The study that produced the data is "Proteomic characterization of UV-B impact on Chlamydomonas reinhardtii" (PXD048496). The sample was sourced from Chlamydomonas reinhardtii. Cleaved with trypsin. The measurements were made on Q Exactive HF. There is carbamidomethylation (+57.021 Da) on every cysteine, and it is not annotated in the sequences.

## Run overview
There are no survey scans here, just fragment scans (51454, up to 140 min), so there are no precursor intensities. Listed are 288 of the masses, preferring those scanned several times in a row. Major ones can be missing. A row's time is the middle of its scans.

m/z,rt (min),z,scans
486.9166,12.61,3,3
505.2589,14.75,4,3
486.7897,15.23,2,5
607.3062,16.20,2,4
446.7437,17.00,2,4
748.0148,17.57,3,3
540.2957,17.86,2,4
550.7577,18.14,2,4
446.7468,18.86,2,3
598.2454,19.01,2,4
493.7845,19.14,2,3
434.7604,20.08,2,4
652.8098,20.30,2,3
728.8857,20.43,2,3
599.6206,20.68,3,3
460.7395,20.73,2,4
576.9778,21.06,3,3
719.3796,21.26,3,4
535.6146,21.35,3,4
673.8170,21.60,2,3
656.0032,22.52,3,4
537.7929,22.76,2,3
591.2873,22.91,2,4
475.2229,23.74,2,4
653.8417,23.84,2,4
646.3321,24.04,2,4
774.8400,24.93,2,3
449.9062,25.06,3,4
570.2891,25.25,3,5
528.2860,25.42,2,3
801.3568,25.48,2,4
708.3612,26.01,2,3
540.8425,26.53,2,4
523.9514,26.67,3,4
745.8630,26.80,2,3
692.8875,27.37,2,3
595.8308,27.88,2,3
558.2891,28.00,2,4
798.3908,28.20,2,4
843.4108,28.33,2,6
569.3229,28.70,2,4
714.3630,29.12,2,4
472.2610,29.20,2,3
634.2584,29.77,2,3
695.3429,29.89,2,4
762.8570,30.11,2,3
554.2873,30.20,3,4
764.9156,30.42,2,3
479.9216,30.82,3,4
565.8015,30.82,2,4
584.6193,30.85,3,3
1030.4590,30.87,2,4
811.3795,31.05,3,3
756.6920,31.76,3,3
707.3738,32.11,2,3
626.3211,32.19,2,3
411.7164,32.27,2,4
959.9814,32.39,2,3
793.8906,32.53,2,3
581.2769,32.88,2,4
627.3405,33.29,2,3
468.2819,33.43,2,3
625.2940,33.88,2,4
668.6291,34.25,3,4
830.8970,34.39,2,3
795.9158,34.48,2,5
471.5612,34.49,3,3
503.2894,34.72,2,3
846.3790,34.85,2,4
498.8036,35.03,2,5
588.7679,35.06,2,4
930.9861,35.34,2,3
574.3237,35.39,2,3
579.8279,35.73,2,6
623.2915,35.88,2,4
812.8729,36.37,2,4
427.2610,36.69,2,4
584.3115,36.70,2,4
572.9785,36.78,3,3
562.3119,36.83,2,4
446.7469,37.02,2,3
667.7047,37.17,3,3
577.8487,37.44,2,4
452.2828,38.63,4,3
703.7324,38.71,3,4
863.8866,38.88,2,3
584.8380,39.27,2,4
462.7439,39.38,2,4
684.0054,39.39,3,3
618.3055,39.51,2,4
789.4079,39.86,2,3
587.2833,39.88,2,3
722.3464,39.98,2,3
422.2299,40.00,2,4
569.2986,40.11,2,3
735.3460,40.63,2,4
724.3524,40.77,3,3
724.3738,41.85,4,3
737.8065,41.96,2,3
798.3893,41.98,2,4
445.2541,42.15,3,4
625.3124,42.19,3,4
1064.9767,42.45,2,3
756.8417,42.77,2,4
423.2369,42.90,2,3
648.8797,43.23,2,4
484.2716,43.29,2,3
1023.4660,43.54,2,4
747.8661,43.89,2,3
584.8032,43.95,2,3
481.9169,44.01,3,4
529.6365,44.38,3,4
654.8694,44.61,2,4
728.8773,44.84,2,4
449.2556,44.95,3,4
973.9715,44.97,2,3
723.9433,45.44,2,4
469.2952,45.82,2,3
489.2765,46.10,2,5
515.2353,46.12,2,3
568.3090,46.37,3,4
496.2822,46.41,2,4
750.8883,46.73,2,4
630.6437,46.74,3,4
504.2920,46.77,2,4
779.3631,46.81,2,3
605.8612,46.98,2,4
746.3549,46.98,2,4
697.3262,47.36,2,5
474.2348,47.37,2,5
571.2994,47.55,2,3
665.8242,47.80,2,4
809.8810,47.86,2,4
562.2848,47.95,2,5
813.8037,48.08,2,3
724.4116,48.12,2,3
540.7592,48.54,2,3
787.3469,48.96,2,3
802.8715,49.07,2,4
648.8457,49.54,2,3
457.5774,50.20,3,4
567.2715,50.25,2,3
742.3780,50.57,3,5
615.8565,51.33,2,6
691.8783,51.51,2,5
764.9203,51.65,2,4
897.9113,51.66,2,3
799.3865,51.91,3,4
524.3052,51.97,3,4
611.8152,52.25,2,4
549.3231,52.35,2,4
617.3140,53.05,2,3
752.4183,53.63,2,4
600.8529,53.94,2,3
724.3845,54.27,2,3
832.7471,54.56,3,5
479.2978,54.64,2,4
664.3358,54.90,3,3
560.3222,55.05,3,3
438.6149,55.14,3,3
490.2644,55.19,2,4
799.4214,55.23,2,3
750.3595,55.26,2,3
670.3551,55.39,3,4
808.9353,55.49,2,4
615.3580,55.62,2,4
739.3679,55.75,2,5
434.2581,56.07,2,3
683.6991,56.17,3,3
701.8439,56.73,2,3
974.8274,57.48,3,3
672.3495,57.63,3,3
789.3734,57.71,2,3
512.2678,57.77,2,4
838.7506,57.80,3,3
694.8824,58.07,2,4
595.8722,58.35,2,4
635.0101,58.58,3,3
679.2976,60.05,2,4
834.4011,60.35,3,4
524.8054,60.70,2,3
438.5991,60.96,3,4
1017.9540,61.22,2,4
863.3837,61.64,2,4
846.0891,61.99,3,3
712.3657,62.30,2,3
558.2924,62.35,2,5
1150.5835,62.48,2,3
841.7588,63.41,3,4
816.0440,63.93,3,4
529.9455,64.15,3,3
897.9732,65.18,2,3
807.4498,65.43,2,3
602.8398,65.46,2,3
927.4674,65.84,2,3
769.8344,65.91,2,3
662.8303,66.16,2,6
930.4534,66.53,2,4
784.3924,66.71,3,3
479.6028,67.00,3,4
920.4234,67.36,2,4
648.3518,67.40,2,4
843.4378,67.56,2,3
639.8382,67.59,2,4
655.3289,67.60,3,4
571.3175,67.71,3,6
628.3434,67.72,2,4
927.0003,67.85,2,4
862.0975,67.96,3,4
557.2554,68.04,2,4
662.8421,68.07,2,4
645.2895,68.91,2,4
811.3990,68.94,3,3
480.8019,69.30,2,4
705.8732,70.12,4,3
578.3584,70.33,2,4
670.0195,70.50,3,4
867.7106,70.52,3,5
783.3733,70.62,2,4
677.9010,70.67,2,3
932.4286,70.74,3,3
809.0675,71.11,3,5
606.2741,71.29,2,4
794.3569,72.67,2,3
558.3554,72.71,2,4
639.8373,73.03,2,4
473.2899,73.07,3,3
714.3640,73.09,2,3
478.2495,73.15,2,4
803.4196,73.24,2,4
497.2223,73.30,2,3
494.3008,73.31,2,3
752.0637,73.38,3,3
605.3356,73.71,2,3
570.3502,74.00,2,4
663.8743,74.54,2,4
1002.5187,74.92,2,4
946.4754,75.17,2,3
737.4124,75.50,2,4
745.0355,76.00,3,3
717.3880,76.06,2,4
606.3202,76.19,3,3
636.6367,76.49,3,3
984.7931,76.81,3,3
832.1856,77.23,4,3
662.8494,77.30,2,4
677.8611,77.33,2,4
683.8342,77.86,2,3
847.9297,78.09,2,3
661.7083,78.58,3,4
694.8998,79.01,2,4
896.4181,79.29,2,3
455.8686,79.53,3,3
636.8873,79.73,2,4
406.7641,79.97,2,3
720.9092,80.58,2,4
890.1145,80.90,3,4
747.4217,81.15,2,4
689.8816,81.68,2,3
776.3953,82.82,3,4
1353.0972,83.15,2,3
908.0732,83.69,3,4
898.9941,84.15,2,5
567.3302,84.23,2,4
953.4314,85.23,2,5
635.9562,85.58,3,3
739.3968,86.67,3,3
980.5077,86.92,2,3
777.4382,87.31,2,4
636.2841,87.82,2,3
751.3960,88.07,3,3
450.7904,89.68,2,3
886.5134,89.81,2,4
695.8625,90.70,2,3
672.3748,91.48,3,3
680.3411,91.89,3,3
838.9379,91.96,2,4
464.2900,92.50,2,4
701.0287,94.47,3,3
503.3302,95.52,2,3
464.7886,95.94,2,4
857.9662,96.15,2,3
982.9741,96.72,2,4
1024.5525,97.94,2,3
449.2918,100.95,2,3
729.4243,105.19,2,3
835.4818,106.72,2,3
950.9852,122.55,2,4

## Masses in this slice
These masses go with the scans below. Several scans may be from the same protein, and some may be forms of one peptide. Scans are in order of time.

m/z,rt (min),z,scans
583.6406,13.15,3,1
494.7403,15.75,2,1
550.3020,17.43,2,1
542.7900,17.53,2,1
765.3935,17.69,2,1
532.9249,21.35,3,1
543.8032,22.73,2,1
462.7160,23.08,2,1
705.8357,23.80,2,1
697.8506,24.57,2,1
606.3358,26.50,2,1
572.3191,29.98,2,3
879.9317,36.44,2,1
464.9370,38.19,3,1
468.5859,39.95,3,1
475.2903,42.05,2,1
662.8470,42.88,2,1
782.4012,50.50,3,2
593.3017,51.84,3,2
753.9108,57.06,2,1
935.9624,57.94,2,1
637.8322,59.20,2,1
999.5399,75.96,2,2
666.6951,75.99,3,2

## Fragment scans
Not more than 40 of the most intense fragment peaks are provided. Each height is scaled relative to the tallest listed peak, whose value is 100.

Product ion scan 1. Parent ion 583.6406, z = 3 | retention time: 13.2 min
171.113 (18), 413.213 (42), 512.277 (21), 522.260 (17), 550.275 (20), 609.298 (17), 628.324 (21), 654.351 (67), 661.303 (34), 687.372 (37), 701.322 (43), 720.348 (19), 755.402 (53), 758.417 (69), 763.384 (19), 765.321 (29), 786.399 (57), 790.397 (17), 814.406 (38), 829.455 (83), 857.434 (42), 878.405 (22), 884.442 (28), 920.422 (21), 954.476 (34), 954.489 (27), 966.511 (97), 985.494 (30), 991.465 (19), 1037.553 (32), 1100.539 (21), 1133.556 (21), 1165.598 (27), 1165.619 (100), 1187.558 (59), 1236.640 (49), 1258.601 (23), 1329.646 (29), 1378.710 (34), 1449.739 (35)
Fragment annotation:
* 687.372 = y8
* 758.417 = y9 +A
* 829.455 = y10 +A
* 966.511 = y11 +H
* 1037.553 = y12 +A
* 1165.598 = y14 +GA
* 1236.640 = y15 +A
* 654.351 = y16^2 +A
* 1378.710 = y17 +A
* 1449.739 = y18 +A
* 171.113 = b2 +VA
* 1133.556 = b14
Rank 1: VAEAAAAGAAHAAAAGGNAVK [confident, 99%]
Source protein: Uncharacterized protein (CHLRE_05g230850v5, A0A2K3DRY6)

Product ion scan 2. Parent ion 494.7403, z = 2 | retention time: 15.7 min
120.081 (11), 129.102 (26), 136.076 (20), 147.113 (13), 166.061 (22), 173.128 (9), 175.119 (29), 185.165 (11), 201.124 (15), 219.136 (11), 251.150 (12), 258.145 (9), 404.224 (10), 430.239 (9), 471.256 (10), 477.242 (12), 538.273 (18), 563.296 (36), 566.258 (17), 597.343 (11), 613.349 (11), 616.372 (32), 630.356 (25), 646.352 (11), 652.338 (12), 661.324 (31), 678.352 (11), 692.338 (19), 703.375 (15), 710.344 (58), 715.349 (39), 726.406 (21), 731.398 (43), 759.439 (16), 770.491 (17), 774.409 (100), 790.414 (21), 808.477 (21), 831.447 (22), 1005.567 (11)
Fragment annotation:
* 147.113 = y1 +K
* 710.344 = y6
* 166.061 = b1 +[Formyl]-H
* 566.258 = b5
* 129.102 = y1-H2O
* 258.145 = y2-H2O
* 692.338 = y6-H2O
* 251.150 = a2
* 120.081 = Imm-F
Rank 1: [Formyl]-HITGEFEK [probable, 85%]; else something unlisted [unlikely, 15%]
Source protein: GTP-binding nuclear protein (CHLRE_03g191050v5, A8IRX5)

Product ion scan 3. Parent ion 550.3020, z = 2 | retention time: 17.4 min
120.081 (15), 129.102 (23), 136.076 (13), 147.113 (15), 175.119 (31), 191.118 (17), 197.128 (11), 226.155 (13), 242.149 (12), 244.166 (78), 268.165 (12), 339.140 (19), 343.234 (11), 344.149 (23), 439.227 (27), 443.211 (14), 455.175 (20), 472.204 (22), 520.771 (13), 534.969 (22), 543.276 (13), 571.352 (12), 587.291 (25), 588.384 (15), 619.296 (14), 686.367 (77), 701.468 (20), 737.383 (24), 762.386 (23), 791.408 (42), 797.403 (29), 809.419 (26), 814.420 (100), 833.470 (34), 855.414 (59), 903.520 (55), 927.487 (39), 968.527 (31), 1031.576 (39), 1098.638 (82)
Fragment annotation:
* 147.113 = y1 +K
* 244.166 = y2 +P
* 343.234 = y3 +V
* 571.352 = y5 +EV
* 686.367 = y6 +D
* 814.420 = y7 +Q
* 129.102 = y1-H2O
* 226.155 = y2-H2O
* 797.403 = y7-NH3
* 268.165 = b3-H2O
* 443.211 = int. DEVV
* 472.204 = int. QDEV
Rank 1: ATLQDEVVPK [confident, 99%]
Source protein: ENTH domain-containing protein (CHLRE_09g393136v5, A0A2K3DEC1)

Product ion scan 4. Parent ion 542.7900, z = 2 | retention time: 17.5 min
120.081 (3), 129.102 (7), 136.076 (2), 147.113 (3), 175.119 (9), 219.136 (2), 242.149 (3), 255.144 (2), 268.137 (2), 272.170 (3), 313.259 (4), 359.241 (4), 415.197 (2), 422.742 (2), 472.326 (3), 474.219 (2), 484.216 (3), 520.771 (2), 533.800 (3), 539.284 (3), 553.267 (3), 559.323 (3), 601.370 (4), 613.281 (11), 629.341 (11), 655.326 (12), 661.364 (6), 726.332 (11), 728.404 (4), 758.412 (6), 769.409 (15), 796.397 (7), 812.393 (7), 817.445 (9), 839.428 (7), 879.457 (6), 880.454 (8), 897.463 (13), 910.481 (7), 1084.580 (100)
Fragment annotation:
* 175.119 = y1 +R
* 359.241 = y3 +LA
* 472.326 = y4 +L
* 601.370 = y5 +E
* 817.445 = y7 +TD
* 268.137 = b2 +[Gln->pyro-Glu]-QR
* 484.216 = b4 +TD
* 839.428 = b7 +ELL
* 1084.580 = prec
Rank 1: [Gln->pyro-Glu]-QRTDELLAR [confident, 99%]
Source protein: V-SNARE coiled-coil homology domain-containing protein (CHLRE_04g214750v5, A0A2K3DTS0)

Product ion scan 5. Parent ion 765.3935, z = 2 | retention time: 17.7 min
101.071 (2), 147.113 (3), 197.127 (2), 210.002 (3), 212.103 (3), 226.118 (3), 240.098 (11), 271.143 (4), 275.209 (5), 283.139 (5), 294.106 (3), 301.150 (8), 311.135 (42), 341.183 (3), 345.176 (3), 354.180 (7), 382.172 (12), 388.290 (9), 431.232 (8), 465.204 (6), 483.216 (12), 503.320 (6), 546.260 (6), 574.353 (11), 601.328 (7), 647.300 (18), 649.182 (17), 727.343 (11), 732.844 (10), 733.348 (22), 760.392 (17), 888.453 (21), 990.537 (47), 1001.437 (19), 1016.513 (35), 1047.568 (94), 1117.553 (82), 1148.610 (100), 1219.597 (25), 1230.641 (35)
Fragment annotation:
* 147.113 = y1 +K
* 275.209 = y2 +K
* 388.290 = y3 +L
* 503.320 = y4 +D
* 574.353 = y5 +A
* 990.537 = y9
* 1047.568 = y10 +G
* 1148.610 = y11 +T
* 240.098 = b2 +[Gln->pyro-Glu]-QQ
* 311.135 = b3 +A
* 382.172 = b4 +A
* 483.216 = b5 +T
* 601.328 = y12-H2O^2
* 294.106 = b3-NH3
* 465.204 = b5-H2O
* 212.103 = a2
* 283.139 = a3
* 354.180 = a4
* 101.071 = Imm-Q
Rank 1: [Gln->pyro-Glu]-QQAATGSESLADLKK [confident, 99%]
Source protein: LsmAD domain-containing protein (CHLRE_01g063997v5, A0A2K3E8H7)
Probably co-isolated: TAQLTQQLTDANAR, 2+, precursor 765.90. Ions: b3 301.150, y4 431.232, y5 546.260, y7 760.392, y8 888.453, y9 1016.513, y10 1117.553, y11 1230.641

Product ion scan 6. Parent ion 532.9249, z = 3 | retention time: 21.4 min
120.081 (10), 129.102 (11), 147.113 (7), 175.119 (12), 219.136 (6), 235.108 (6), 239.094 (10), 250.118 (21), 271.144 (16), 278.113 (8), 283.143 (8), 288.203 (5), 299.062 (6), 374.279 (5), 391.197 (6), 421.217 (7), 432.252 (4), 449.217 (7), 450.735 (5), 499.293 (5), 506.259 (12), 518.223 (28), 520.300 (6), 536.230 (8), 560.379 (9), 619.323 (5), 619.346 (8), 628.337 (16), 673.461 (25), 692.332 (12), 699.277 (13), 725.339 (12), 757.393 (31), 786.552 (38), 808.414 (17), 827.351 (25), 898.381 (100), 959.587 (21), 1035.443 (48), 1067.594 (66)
Fragment annotation:
* 175.119 = y1 +R
* 536.230 = y4 +CSN
* 699.277 = y5 +Y
* 827.351 = y6 +Q
* 898.381 = y7 +A
* 1035.443 = y8 +H
* 518.223 = y8^2
* 120.081 = Imm-F
Rank 1: LTSFLHAQYCSNR [confident, 99%]
Source protein: ABC transporter domain-containing protein (CHLRE_15g637761v5, A0A2K3CWL4)

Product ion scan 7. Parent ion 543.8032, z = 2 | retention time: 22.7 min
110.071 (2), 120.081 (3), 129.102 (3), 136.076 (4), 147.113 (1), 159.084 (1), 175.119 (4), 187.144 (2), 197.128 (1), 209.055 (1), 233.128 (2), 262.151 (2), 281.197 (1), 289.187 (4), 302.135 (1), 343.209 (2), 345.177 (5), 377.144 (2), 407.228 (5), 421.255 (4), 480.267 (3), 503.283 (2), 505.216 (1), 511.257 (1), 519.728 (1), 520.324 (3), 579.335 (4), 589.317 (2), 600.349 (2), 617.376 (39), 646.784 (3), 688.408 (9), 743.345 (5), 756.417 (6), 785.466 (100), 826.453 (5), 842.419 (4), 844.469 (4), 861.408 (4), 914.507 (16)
Fragment annotation:
* 175.119 = y1 +R
* 421.255 = y3 +FV
* 520.324 = y4 +V
* 617.376 = y5 +P
* 688.408 = y6 +A
* 785.466 = y7 +P
* 914.507 = y8 +E
* 302.135 = b3 +TAE
* 600.349 = y5-NH3
* 197.128 = int. PV
* 120.081 = Imm-F
Rank 1: TAEPAPVFVR [confident, 99%]
Source protein: methionine--tRNA ligase (CHLRE_12g487100v5, A0A2K3D2C1)

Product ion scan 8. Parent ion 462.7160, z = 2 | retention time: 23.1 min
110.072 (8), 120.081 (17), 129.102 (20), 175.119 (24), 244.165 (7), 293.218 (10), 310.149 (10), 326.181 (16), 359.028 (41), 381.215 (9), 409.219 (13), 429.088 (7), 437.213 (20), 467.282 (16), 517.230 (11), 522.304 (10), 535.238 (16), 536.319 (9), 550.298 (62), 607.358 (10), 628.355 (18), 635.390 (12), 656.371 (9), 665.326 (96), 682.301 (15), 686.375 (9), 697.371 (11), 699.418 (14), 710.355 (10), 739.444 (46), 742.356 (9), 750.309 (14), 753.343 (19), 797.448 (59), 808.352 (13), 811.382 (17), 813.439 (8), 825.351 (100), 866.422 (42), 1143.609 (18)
Fragment annotation:
* 175.119 = y1 +R
* 437.213 = y3 +FD
* 550.298 = y4 +L
* 665.326 = y5 +D
* 825.351 = y6 +C
* 750.309 = b6
* 120.081 = Imm-F
Rank 1: VCDLFDR [confident, 99%]
Source protein: Adenylosuccinate synthetase, chloroplastic (PURA, A8IW34)

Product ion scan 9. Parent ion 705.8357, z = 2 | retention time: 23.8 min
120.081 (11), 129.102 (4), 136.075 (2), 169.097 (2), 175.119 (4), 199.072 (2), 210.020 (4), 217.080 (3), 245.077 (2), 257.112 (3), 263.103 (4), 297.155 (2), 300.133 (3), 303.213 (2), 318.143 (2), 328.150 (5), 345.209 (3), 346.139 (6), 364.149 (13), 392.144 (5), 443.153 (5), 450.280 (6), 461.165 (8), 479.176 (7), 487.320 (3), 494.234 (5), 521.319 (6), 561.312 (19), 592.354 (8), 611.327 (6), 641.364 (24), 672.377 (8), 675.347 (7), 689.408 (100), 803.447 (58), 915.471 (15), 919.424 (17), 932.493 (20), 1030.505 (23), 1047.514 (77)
Fragment annotation:
* 303.213 = y2 +RK
* 450.280 = y3 +F
* 521.319 = y4 +A
* 592.354 = y5 +A
* 689.408 = y6 +P
* 345.209 = y6^2
* 803.447 = y7 +N
* 932.493 = y8 +E
* 1047.514 = y9 +D
* 217.080 = b2 +[Formyl]-ST
* 364.149 = b3 +F
* 479.176 = b4 +D
* 129.102 = y1-H2O
* 672.377 = y6-NH3
* 915.471 = y8-NH3
* 199.072 = b2-H2O
* 346.139 = b3-H2O
* 461.165 = b4-H2O
* 169.097 = int. PA
* 245.077 = int. DE
* 263.103 = int. FD
* 392.144 = int. FDE
* 120.081 = Imm-F
Rank 1: [Formyl]-STFDENPAAFRK [probable, 85%]; else something unlisted [unlikely, 15%]
Source protein: Magnesium-chelatase subunit ChlI, chloroplastic (CHLI, Q94FT3)

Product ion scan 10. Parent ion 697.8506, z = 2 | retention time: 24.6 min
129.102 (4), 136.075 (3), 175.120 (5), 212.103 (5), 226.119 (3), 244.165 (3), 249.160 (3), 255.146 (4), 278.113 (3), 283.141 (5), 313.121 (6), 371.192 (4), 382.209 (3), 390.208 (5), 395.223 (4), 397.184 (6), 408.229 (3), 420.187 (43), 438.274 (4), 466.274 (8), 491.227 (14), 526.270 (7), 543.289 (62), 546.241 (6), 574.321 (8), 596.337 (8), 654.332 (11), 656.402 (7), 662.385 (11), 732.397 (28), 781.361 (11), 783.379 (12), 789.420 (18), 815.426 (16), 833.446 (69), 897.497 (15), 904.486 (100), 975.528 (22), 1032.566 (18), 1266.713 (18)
Fragment annotation:
* 175.120 = y1 +R
* 390.208 = y4 +GGT
* 574.321 = y6 +AL
* 732.397 = y8 +SA
* 833.446 = y9 +T
* 904.486 = y10 +A
* 975.528 = y11 +A
* 420.187 = b5
* 491.227 = b6 +A
* 815.426 = y9-H2O
* 408.229 = y9-H2O^2
* 212.103 = int. GPG
* 226.119 = int. PGA
* 283.141 = int. GPGA
Rank 1: [Gln->pyro-Glu]-QPGPGAATSAALGGTR [probable, 90%]
Source protein: ENTH domain-containing protein (CHLRE_09g393136v5, A0A2K3DEC1)

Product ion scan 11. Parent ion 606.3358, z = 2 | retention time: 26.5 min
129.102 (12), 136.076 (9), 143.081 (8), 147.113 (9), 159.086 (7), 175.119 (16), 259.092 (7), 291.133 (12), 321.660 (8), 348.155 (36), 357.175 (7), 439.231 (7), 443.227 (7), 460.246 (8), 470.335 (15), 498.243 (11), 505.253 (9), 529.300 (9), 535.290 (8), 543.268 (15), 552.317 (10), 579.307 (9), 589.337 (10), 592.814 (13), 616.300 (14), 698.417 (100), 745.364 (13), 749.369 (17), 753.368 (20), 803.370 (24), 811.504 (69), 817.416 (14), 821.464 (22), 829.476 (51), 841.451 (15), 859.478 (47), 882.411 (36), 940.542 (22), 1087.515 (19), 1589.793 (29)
Fragment annotation:
* 147.113 = y1 +K
* 470.335 = y4 +PLI
* 698.417 = y7 +GGN
* 811.504 = y8 +L
* 940.542 = y9 +E
* 535.290 = y10^2 +E
* 143.081 = b2 +AA
* 129.102 = y1-H2O
* 357.175 = int. ELGG
Rank 1: AAEELGGNPLIK [confident, 99%]
Source protein: Uncharacterized protein (CHLRE_02g075650v5, A0A2K3E050)

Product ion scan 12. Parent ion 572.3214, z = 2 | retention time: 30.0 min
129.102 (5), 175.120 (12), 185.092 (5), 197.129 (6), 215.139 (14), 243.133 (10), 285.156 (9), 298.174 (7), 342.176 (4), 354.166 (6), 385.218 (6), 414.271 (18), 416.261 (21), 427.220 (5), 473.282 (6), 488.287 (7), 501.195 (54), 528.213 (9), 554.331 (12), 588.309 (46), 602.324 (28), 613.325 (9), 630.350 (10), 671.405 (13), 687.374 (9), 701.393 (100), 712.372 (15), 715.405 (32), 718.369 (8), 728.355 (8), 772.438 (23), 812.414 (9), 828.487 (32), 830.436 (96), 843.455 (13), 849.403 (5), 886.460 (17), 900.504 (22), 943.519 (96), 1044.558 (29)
Fragment annotation:
* 175.120 = y1 +R
* 473.282 = y4 +QVA
* 602.324 = y5 +E
* 715.405 = y6 +L
* 828.487 = y7 +L
* 1044.558 = y9 +SE
Rank 1: VSELLEQVAR [confident, 99%]
Source protein: ABC transporter domain-containing protein (CHLRE_15g637761v5, A0A2K3CWL4)
Probably co-isolated: TTLEIGDLQR, 2+, precursor 573.31. Ions: y3 416.261, y5 588.309, y6 701.393, y7 830.436, y8 943.519

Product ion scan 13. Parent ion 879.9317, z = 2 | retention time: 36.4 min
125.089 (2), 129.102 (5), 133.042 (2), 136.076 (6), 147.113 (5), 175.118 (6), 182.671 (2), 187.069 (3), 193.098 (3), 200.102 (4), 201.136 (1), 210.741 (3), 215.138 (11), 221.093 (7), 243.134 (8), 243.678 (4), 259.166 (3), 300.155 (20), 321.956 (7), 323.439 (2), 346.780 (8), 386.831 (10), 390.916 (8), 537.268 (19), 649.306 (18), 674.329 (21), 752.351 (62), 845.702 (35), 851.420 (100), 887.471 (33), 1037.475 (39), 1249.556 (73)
Fragment annotation:
* 147.113 = y1 +K
* 537.268 = y4 +QFD
* 752.351 = y6 +SQ
* 851.420 = y7 +V
* 243.134 = b2 +IE
* 300.155 = b3 +G
* 129.102 = y1-H2O
* 215.138 = a2
* 187.069 = int. EG
* 193.098 = int. GY-CO
* 221.093 = int. GY
* 136.076 = Imm-Y
Rank 1: IEGYSGSTLVSQQFDK [probable, 90%]
Source protein: ABC transporter domain-containing protein (CHLRE_15g637761v5, A0A2K3CWL4)

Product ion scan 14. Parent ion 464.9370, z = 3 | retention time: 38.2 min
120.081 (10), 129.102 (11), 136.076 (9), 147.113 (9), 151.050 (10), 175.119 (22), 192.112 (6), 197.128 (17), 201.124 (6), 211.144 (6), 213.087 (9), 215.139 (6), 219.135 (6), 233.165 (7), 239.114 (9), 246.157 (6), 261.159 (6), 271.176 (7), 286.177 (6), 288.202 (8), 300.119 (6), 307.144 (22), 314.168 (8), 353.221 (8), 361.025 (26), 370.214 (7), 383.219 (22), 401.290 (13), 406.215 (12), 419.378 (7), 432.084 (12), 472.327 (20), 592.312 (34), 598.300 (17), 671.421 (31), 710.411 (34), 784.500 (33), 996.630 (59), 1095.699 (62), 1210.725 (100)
Fragment annotation:
* 175.119 = y1 +R
* 288.202 = y2 +L
* 401.290 = y3 +L
* 472.327 = y4 +A
* 671.421 = y6 +AQ
* 784.500 = y7 +L
* 271.176 = y2-NH3
* 215.139 = a2
Rank 1: ELQTHLAQALLR [confident, 99%]
Source protein: Uncharacterized protein (CHLRE_12g533351v5, A0A2K3D4Y8)

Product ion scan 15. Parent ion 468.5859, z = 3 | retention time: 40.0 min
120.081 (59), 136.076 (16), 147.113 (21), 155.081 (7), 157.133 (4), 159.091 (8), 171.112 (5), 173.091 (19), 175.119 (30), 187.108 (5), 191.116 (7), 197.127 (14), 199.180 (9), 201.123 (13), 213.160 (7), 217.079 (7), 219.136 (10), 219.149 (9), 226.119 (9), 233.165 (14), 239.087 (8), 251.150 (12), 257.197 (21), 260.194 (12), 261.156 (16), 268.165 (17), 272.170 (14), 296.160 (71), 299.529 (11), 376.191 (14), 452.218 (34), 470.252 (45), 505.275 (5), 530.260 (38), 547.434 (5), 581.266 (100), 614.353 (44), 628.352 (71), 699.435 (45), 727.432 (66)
Fragment annotation:
* 147.113 = y1 +K
* 261.156 = y2 +N
* 530.260 = y5 +GPD
* 628.352 = b6
* 727.432 = b7 +V
* 699.435 = a7
* 268.165 = int. PAV
* 120.081 = Imm-F
Rank 1: GVRFPAVFGPDNK [probable, 90%]
Source protein: Uncharacterized protein (CHLRE_02g143550v5, A8J0S5)

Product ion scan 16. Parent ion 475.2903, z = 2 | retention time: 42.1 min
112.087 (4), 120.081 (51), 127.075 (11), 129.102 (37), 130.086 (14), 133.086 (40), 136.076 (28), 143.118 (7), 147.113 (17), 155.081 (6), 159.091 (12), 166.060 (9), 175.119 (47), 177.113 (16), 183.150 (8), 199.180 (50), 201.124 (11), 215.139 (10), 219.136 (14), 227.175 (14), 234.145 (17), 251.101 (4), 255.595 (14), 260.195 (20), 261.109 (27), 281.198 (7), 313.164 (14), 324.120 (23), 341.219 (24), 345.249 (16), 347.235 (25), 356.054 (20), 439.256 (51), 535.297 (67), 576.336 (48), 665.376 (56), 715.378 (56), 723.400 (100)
Fragment annotation:
* 147.113 = y1 +K
* 234.145 = y2 +S
* 576.336 = y6
* 723.400 = y7 +F
* 227.175 = b2 +LL
* 129.102 = y1-H2O
* 130.086 = y1-NH3
* 199.180 = a2
* 120.081 = Imm-F
Rank 1: LLFAASLSK [confident, 99%]
Source protein: Uncharacterized protein (CHLRE_05g230850v5, A0A2K3DRY6)

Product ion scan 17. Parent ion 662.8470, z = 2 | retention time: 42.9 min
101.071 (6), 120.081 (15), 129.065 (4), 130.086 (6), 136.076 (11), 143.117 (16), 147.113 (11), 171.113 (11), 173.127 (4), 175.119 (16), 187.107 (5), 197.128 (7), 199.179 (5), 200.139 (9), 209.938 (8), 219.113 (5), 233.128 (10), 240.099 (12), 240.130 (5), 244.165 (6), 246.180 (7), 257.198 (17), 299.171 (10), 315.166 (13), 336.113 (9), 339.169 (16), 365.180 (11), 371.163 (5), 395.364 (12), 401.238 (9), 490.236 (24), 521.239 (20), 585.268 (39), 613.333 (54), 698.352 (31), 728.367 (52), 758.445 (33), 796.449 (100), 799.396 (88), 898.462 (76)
Fragment annotation:
* 147.113 = y1 +K
* 246.180 = y2 +V
* 613.333 = y5 +GYF
* 728.367 = y6 +D
* 799.396 = y7 +A
* 898.462 = y8 +V
* 171.113 = b2 +GI
* 299.171 = b3 +Q
* 130.086 = y1-NH3
* 143.117 = a2
* 101.071 = Imm-Q
* 120.081 = Imm-F
* 136.076 = Imm-Y
Rank 1: GIQQVADGYFVK [confident, 99%]
Source protein: ABC transporter domain-containing protein (CHLRE_15g637761v5, A0A2K3CWL4)

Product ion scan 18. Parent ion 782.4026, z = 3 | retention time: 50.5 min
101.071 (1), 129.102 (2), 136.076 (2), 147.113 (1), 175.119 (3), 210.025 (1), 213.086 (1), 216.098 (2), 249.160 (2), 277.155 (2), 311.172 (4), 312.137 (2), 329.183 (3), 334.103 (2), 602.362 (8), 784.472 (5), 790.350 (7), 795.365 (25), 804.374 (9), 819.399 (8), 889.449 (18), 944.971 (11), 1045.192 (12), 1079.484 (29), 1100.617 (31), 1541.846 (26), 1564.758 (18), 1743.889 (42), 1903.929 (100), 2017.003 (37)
Fragment annotation:
* 175.119 = y1 +R
* 602.362 = y5
* 1100.617 = y10
* 1541.846 = y14
* 1743.889 = y16 +SD
* 1903.929 = y17 +C
* 2017.003 = y18 +I
* 329.183 = b3 +ISQ
* 311.172 = b3-H2O
* 216.098 = int. SQ
* 101.071 = Imm-Q
Rank 1: ISQICSDLNVDGIRGDIVTNR [probable, 90%]
Source protein: Magnesium-chelatase subunit ChlI, chloroplastic (CHLI, Q94FT3)

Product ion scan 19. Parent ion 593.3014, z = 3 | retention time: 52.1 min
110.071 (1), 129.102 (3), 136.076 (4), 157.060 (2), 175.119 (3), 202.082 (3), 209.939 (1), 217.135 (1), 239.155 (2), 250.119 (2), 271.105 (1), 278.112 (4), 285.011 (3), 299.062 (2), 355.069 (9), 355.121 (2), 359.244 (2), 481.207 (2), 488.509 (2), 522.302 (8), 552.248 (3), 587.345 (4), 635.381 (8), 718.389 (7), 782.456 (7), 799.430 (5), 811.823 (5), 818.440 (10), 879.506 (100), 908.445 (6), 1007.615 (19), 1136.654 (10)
Fragment annotation:
* 175.119 = y1 +R
* 359.244 = y3 +LA
* 522.302 = y4 +Y
* 635.381 = y5 +L
* 782.456 = y6 +F
* 879.506 = y7 +P
* 1007.615 = y8 +K
* 1136.654 = y9 +E
* 202.082 = b2 +SN
* 250.119 = int. NY-CO
* 278.112 = int. NY
* 136.076 = Imm-Y
Rank 1: SNYNYEKPFLYLAR [confident, 99%]
Source protein: GTP-binding nuclear protein (CHLRE_03g191050v5, A8IRX5)

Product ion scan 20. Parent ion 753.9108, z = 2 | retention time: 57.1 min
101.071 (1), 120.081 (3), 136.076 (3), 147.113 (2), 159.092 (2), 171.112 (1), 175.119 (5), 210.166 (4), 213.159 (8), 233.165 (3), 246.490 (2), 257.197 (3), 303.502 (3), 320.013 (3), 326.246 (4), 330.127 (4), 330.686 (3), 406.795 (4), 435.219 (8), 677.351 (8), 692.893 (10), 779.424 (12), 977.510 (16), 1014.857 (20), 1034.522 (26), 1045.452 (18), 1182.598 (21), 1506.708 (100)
Fragment annotation:
* 147.113 = y1 +K
* 435.219 = y5
* 677.351 = y7 +LE
* 1034.522 = y12
* 213.159 = b2 +LV
* 326.246 = b3 +L
* 120.081 = Imm-F
Rank 1: LVLFGGATALEGSSGK [probable, 90%]
Source protein: Serine/threonine-protein phosphatase (CHLRE_01g050850v5, A0A2K3E839)

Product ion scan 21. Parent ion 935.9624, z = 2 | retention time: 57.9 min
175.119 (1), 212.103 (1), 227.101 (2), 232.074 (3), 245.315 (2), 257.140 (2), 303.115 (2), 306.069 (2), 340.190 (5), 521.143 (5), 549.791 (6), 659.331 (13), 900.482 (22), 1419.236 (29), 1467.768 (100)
Fragment annotation:
* 175.119 = y1 +R
* 659.331 = y5
* 900.482 = y7 +QL
* 1467.768 = y12
* 232.074 = b2 +AC
* 303.115 = b3 +A
* 340.190 = int. PEL
Rank 1: ACATPELLDQLPCVQR [probable, 90%]
Source protein: ENTH domain-containing protein (CHLRE_09g393136v5, A0A2K3DEC1)

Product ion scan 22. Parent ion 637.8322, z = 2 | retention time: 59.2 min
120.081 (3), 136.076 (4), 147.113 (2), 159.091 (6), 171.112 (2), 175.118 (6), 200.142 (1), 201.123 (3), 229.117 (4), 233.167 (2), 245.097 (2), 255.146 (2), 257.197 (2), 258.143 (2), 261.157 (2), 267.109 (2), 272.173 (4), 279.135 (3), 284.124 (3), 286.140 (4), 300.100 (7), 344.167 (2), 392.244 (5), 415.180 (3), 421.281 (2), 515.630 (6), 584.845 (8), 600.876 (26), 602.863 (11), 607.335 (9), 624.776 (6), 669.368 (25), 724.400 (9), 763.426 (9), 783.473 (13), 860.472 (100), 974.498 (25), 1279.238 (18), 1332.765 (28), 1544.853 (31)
Fragment annotation:
* 175.118 = y1 +R
* 607.335 = y4 +FVW
* 763.426 = y6 +GV
* 860.472 = y7 +P
* 171.112 = b2 +LG
* 286.140 = b3 +D
* 415.180 = b4 +E
* 344.167 = y2-NH3
* 258.143 = a3
* 284.124 = int. EPG
* 120.081 = Imm-F
* 159.091 = Imm-W
Rank 1: LGDEPGVFVWR [confident, 99%]
Source protein: Serine/threonine-protein phosphatase (CHLRE_01g050850v5, A0A2K3E839)

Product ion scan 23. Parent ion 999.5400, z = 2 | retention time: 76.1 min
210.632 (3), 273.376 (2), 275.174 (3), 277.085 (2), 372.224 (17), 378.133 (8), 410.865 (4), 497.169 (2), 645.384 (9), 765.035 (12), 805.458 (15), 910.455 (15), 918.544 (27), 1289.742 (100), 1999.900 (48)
Fragment annotation:
* 275.174 = y3 +GAK
* 372.224 = y4 +P
* 1289.742 = y14
* 645.384 = y14^2
* 277.085 = int. M[Oxidation]E
* 378.133 = int. TM[Oxidation]E
Rank 1: FALTM[Oxidation]EPPAAALQGVIPGAK [possible, 60%]; else something unlisted [possible, 40%]
Source protein: Amino acid transporter transmembrane domain-containing protein (CHLRE_03g168550v5, A8IF06), if the peptide is right

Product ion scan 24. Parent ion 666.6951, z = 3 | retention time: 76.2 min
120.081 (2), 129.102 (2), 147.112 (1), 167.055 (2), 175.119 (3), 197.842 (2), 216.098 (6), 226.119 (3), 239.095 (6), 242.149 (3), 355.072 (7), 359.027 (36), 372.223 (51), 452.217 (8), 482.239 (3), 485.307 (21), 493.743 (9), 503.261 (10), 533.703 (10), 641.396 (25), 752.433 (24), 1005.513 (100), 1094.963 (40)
Fragment annotation:
* 147.112 = y1 +K
* 372.223 = y4 +PGA
* 485.307 = y5 +I
* 641.396 = y7 +GV
* 129.102 = y1-H2O
* 752.433 = y8-NH3
* 226.119 = int. PGA
* 120.081 = Imm-F
Rank 1: FALTM[Oxidation]EPPAAALQGVIPGAK [possible, 60%]; else something unlisted [possible, 40%]
Source protein: Amino acid transporter transmembrane domain-containing protein (CHLRE_03g168550v5, A8IF06), if the peptide is right

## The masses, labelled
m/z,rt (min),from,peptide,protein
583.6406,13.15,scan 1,VAEAAAAGAAHAAAAGGNAVK,Uncharacterized protein (A0A2K3DRY6)
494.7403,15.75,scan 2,[Formyl]-HITGEFEK,GTP-binding nuclear protein (A8IRX5)
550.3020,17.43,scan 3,ATLQDEVVPK,ENTH domain-containing protein (A0A2K3DEC1)
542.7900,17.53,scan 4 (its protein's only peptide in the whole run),[Gln->pyro-Glu]-QRTDELLAR,V-SNARE coiled-coil homology domain-containing protein (A0A2K3DTS0) (rests on one peptide)
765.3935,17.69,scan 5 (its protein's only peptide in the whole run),[Gln->pyro-Glu]-QQAATGSESLADLKK,LsmAD domain-containing protein (A0A2K3E8H7) (rests on one peptide)
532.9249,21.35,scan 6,LTSFLHAQYCSNR,ABC transporter domain-containing protein (A0A2K3CWL4)
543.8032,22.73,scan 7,TAEPAPVFVR,methionine--tRNA ligase (A0A2K3D2C1)
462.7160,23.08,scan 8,VCDLFDR,PURA
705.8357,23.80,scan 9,[Formyl]-STFDENPAAFRK,CHLI
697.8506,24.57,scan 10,[Gln->pyro-Glu]-QPGPGAATSAALGGTR,ENTH domain-containing protein (A0A2K3DEC1)
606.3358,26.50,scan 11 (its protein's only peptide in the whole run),AAEELGGNPLIK,Uncharacterized protein (A0A2K3E050) (rests on one peptide)
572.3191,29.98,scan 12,VSELLEQVAR,ABC transporter domain-containing protein (A0A2K3CWL4)
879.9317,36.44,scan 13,IEGYSGSTLVSQQFDK,ABC transporter domain-containing protein (A0A2K3CWL4)
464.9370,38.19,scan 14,ELQTHLAQALLR,Uncharacterized protein (A0A2K3D4Y8)
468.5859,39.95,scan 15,GVRFPAVFGPDNK,Uncharacterized protein (A8J0S5)
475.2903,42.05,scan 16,LLFAASLSK,Uncharacterized protein (A0A2K3DRY6)
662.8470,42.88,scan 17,GIQQVADGYFVK,ABC transporter domain-containing protein (A0A2K3CWL4)
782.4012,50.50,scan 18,ISQICSDLNVDGIRGDIVTNR,CHLI
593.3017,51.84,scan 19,SNYNYEKPFLYLAR,GTP-binding nuclear protein (A8IRX5)
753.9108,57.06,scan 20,LVLFGGATALEGSSGK,Serine/threonine-protein phosphatase (A0A2K3E839)
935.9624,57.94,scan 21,ACATPELLDQLPCVQR,ENTH domain-containing protein (A0A2K3DEC1)
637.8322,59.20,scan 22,LGDEPGVFVWR,Serine/threonine-protein phosphatase (A0A2K3E839)
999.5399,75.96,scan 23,FALTM[Oxidation]EPPAAALQGVIPGAK (uncertain),"Amino acid transporter transmembrane domain-containing protein (A8IF06), if the peptide is right"
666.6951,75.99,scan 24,FALTM[Oxidation]EPPAAALQGVIPGAK (uncertain),"Amino acid transporter transmembrane domain-containing protein (A8IF06), if the peptide is right"

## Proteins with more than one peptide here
- Scans 1 and 16: 2 peptides of Uncharacterized protein (CHLRE_05g230850v5, A0A2K3DRY6). These scans cover residues 99-107 and 558-578 of its 636 residues.
- Scans 2 and 19: 2 peptides of GTP-binding nuclear protein (CHLRE_03g191050v5, A8IRX5). These scans cover residues 34-41 and 157-170 of its 223 residues.
- Scans 3, 10 and 21: 3 peptides of ENTH domain-containing protein (CHLRE_09g393136v5, A0A2K3DEC1). These scans cover residues 46-55, 187-202 and 337-352 of its 731 residues.
- Scans 6, 12, 13 and 17: 4 peptides of ABC transporter domain-containing protein (CHLRE_15g637761v5, A0A2K3CWL4). These scans cover residues 121-136, 173-185, 327-338 and 429-438 of its 786 residues.
- Scans 9 and 18: 2 peptides of Magnesium-chelatase subunit ChlI, chloroplastic (CHLI, Q94FT3). These scans cover residues 297-308 and 341-361 of its 417 residues.
- Scans 20 and 22: 2 peptides of Serine/threonine-protein phosphatase (CHLRE_01g050850v5, A0A2K3E839). These scans cover residues 46-61 and 673-683 of its 890 residues.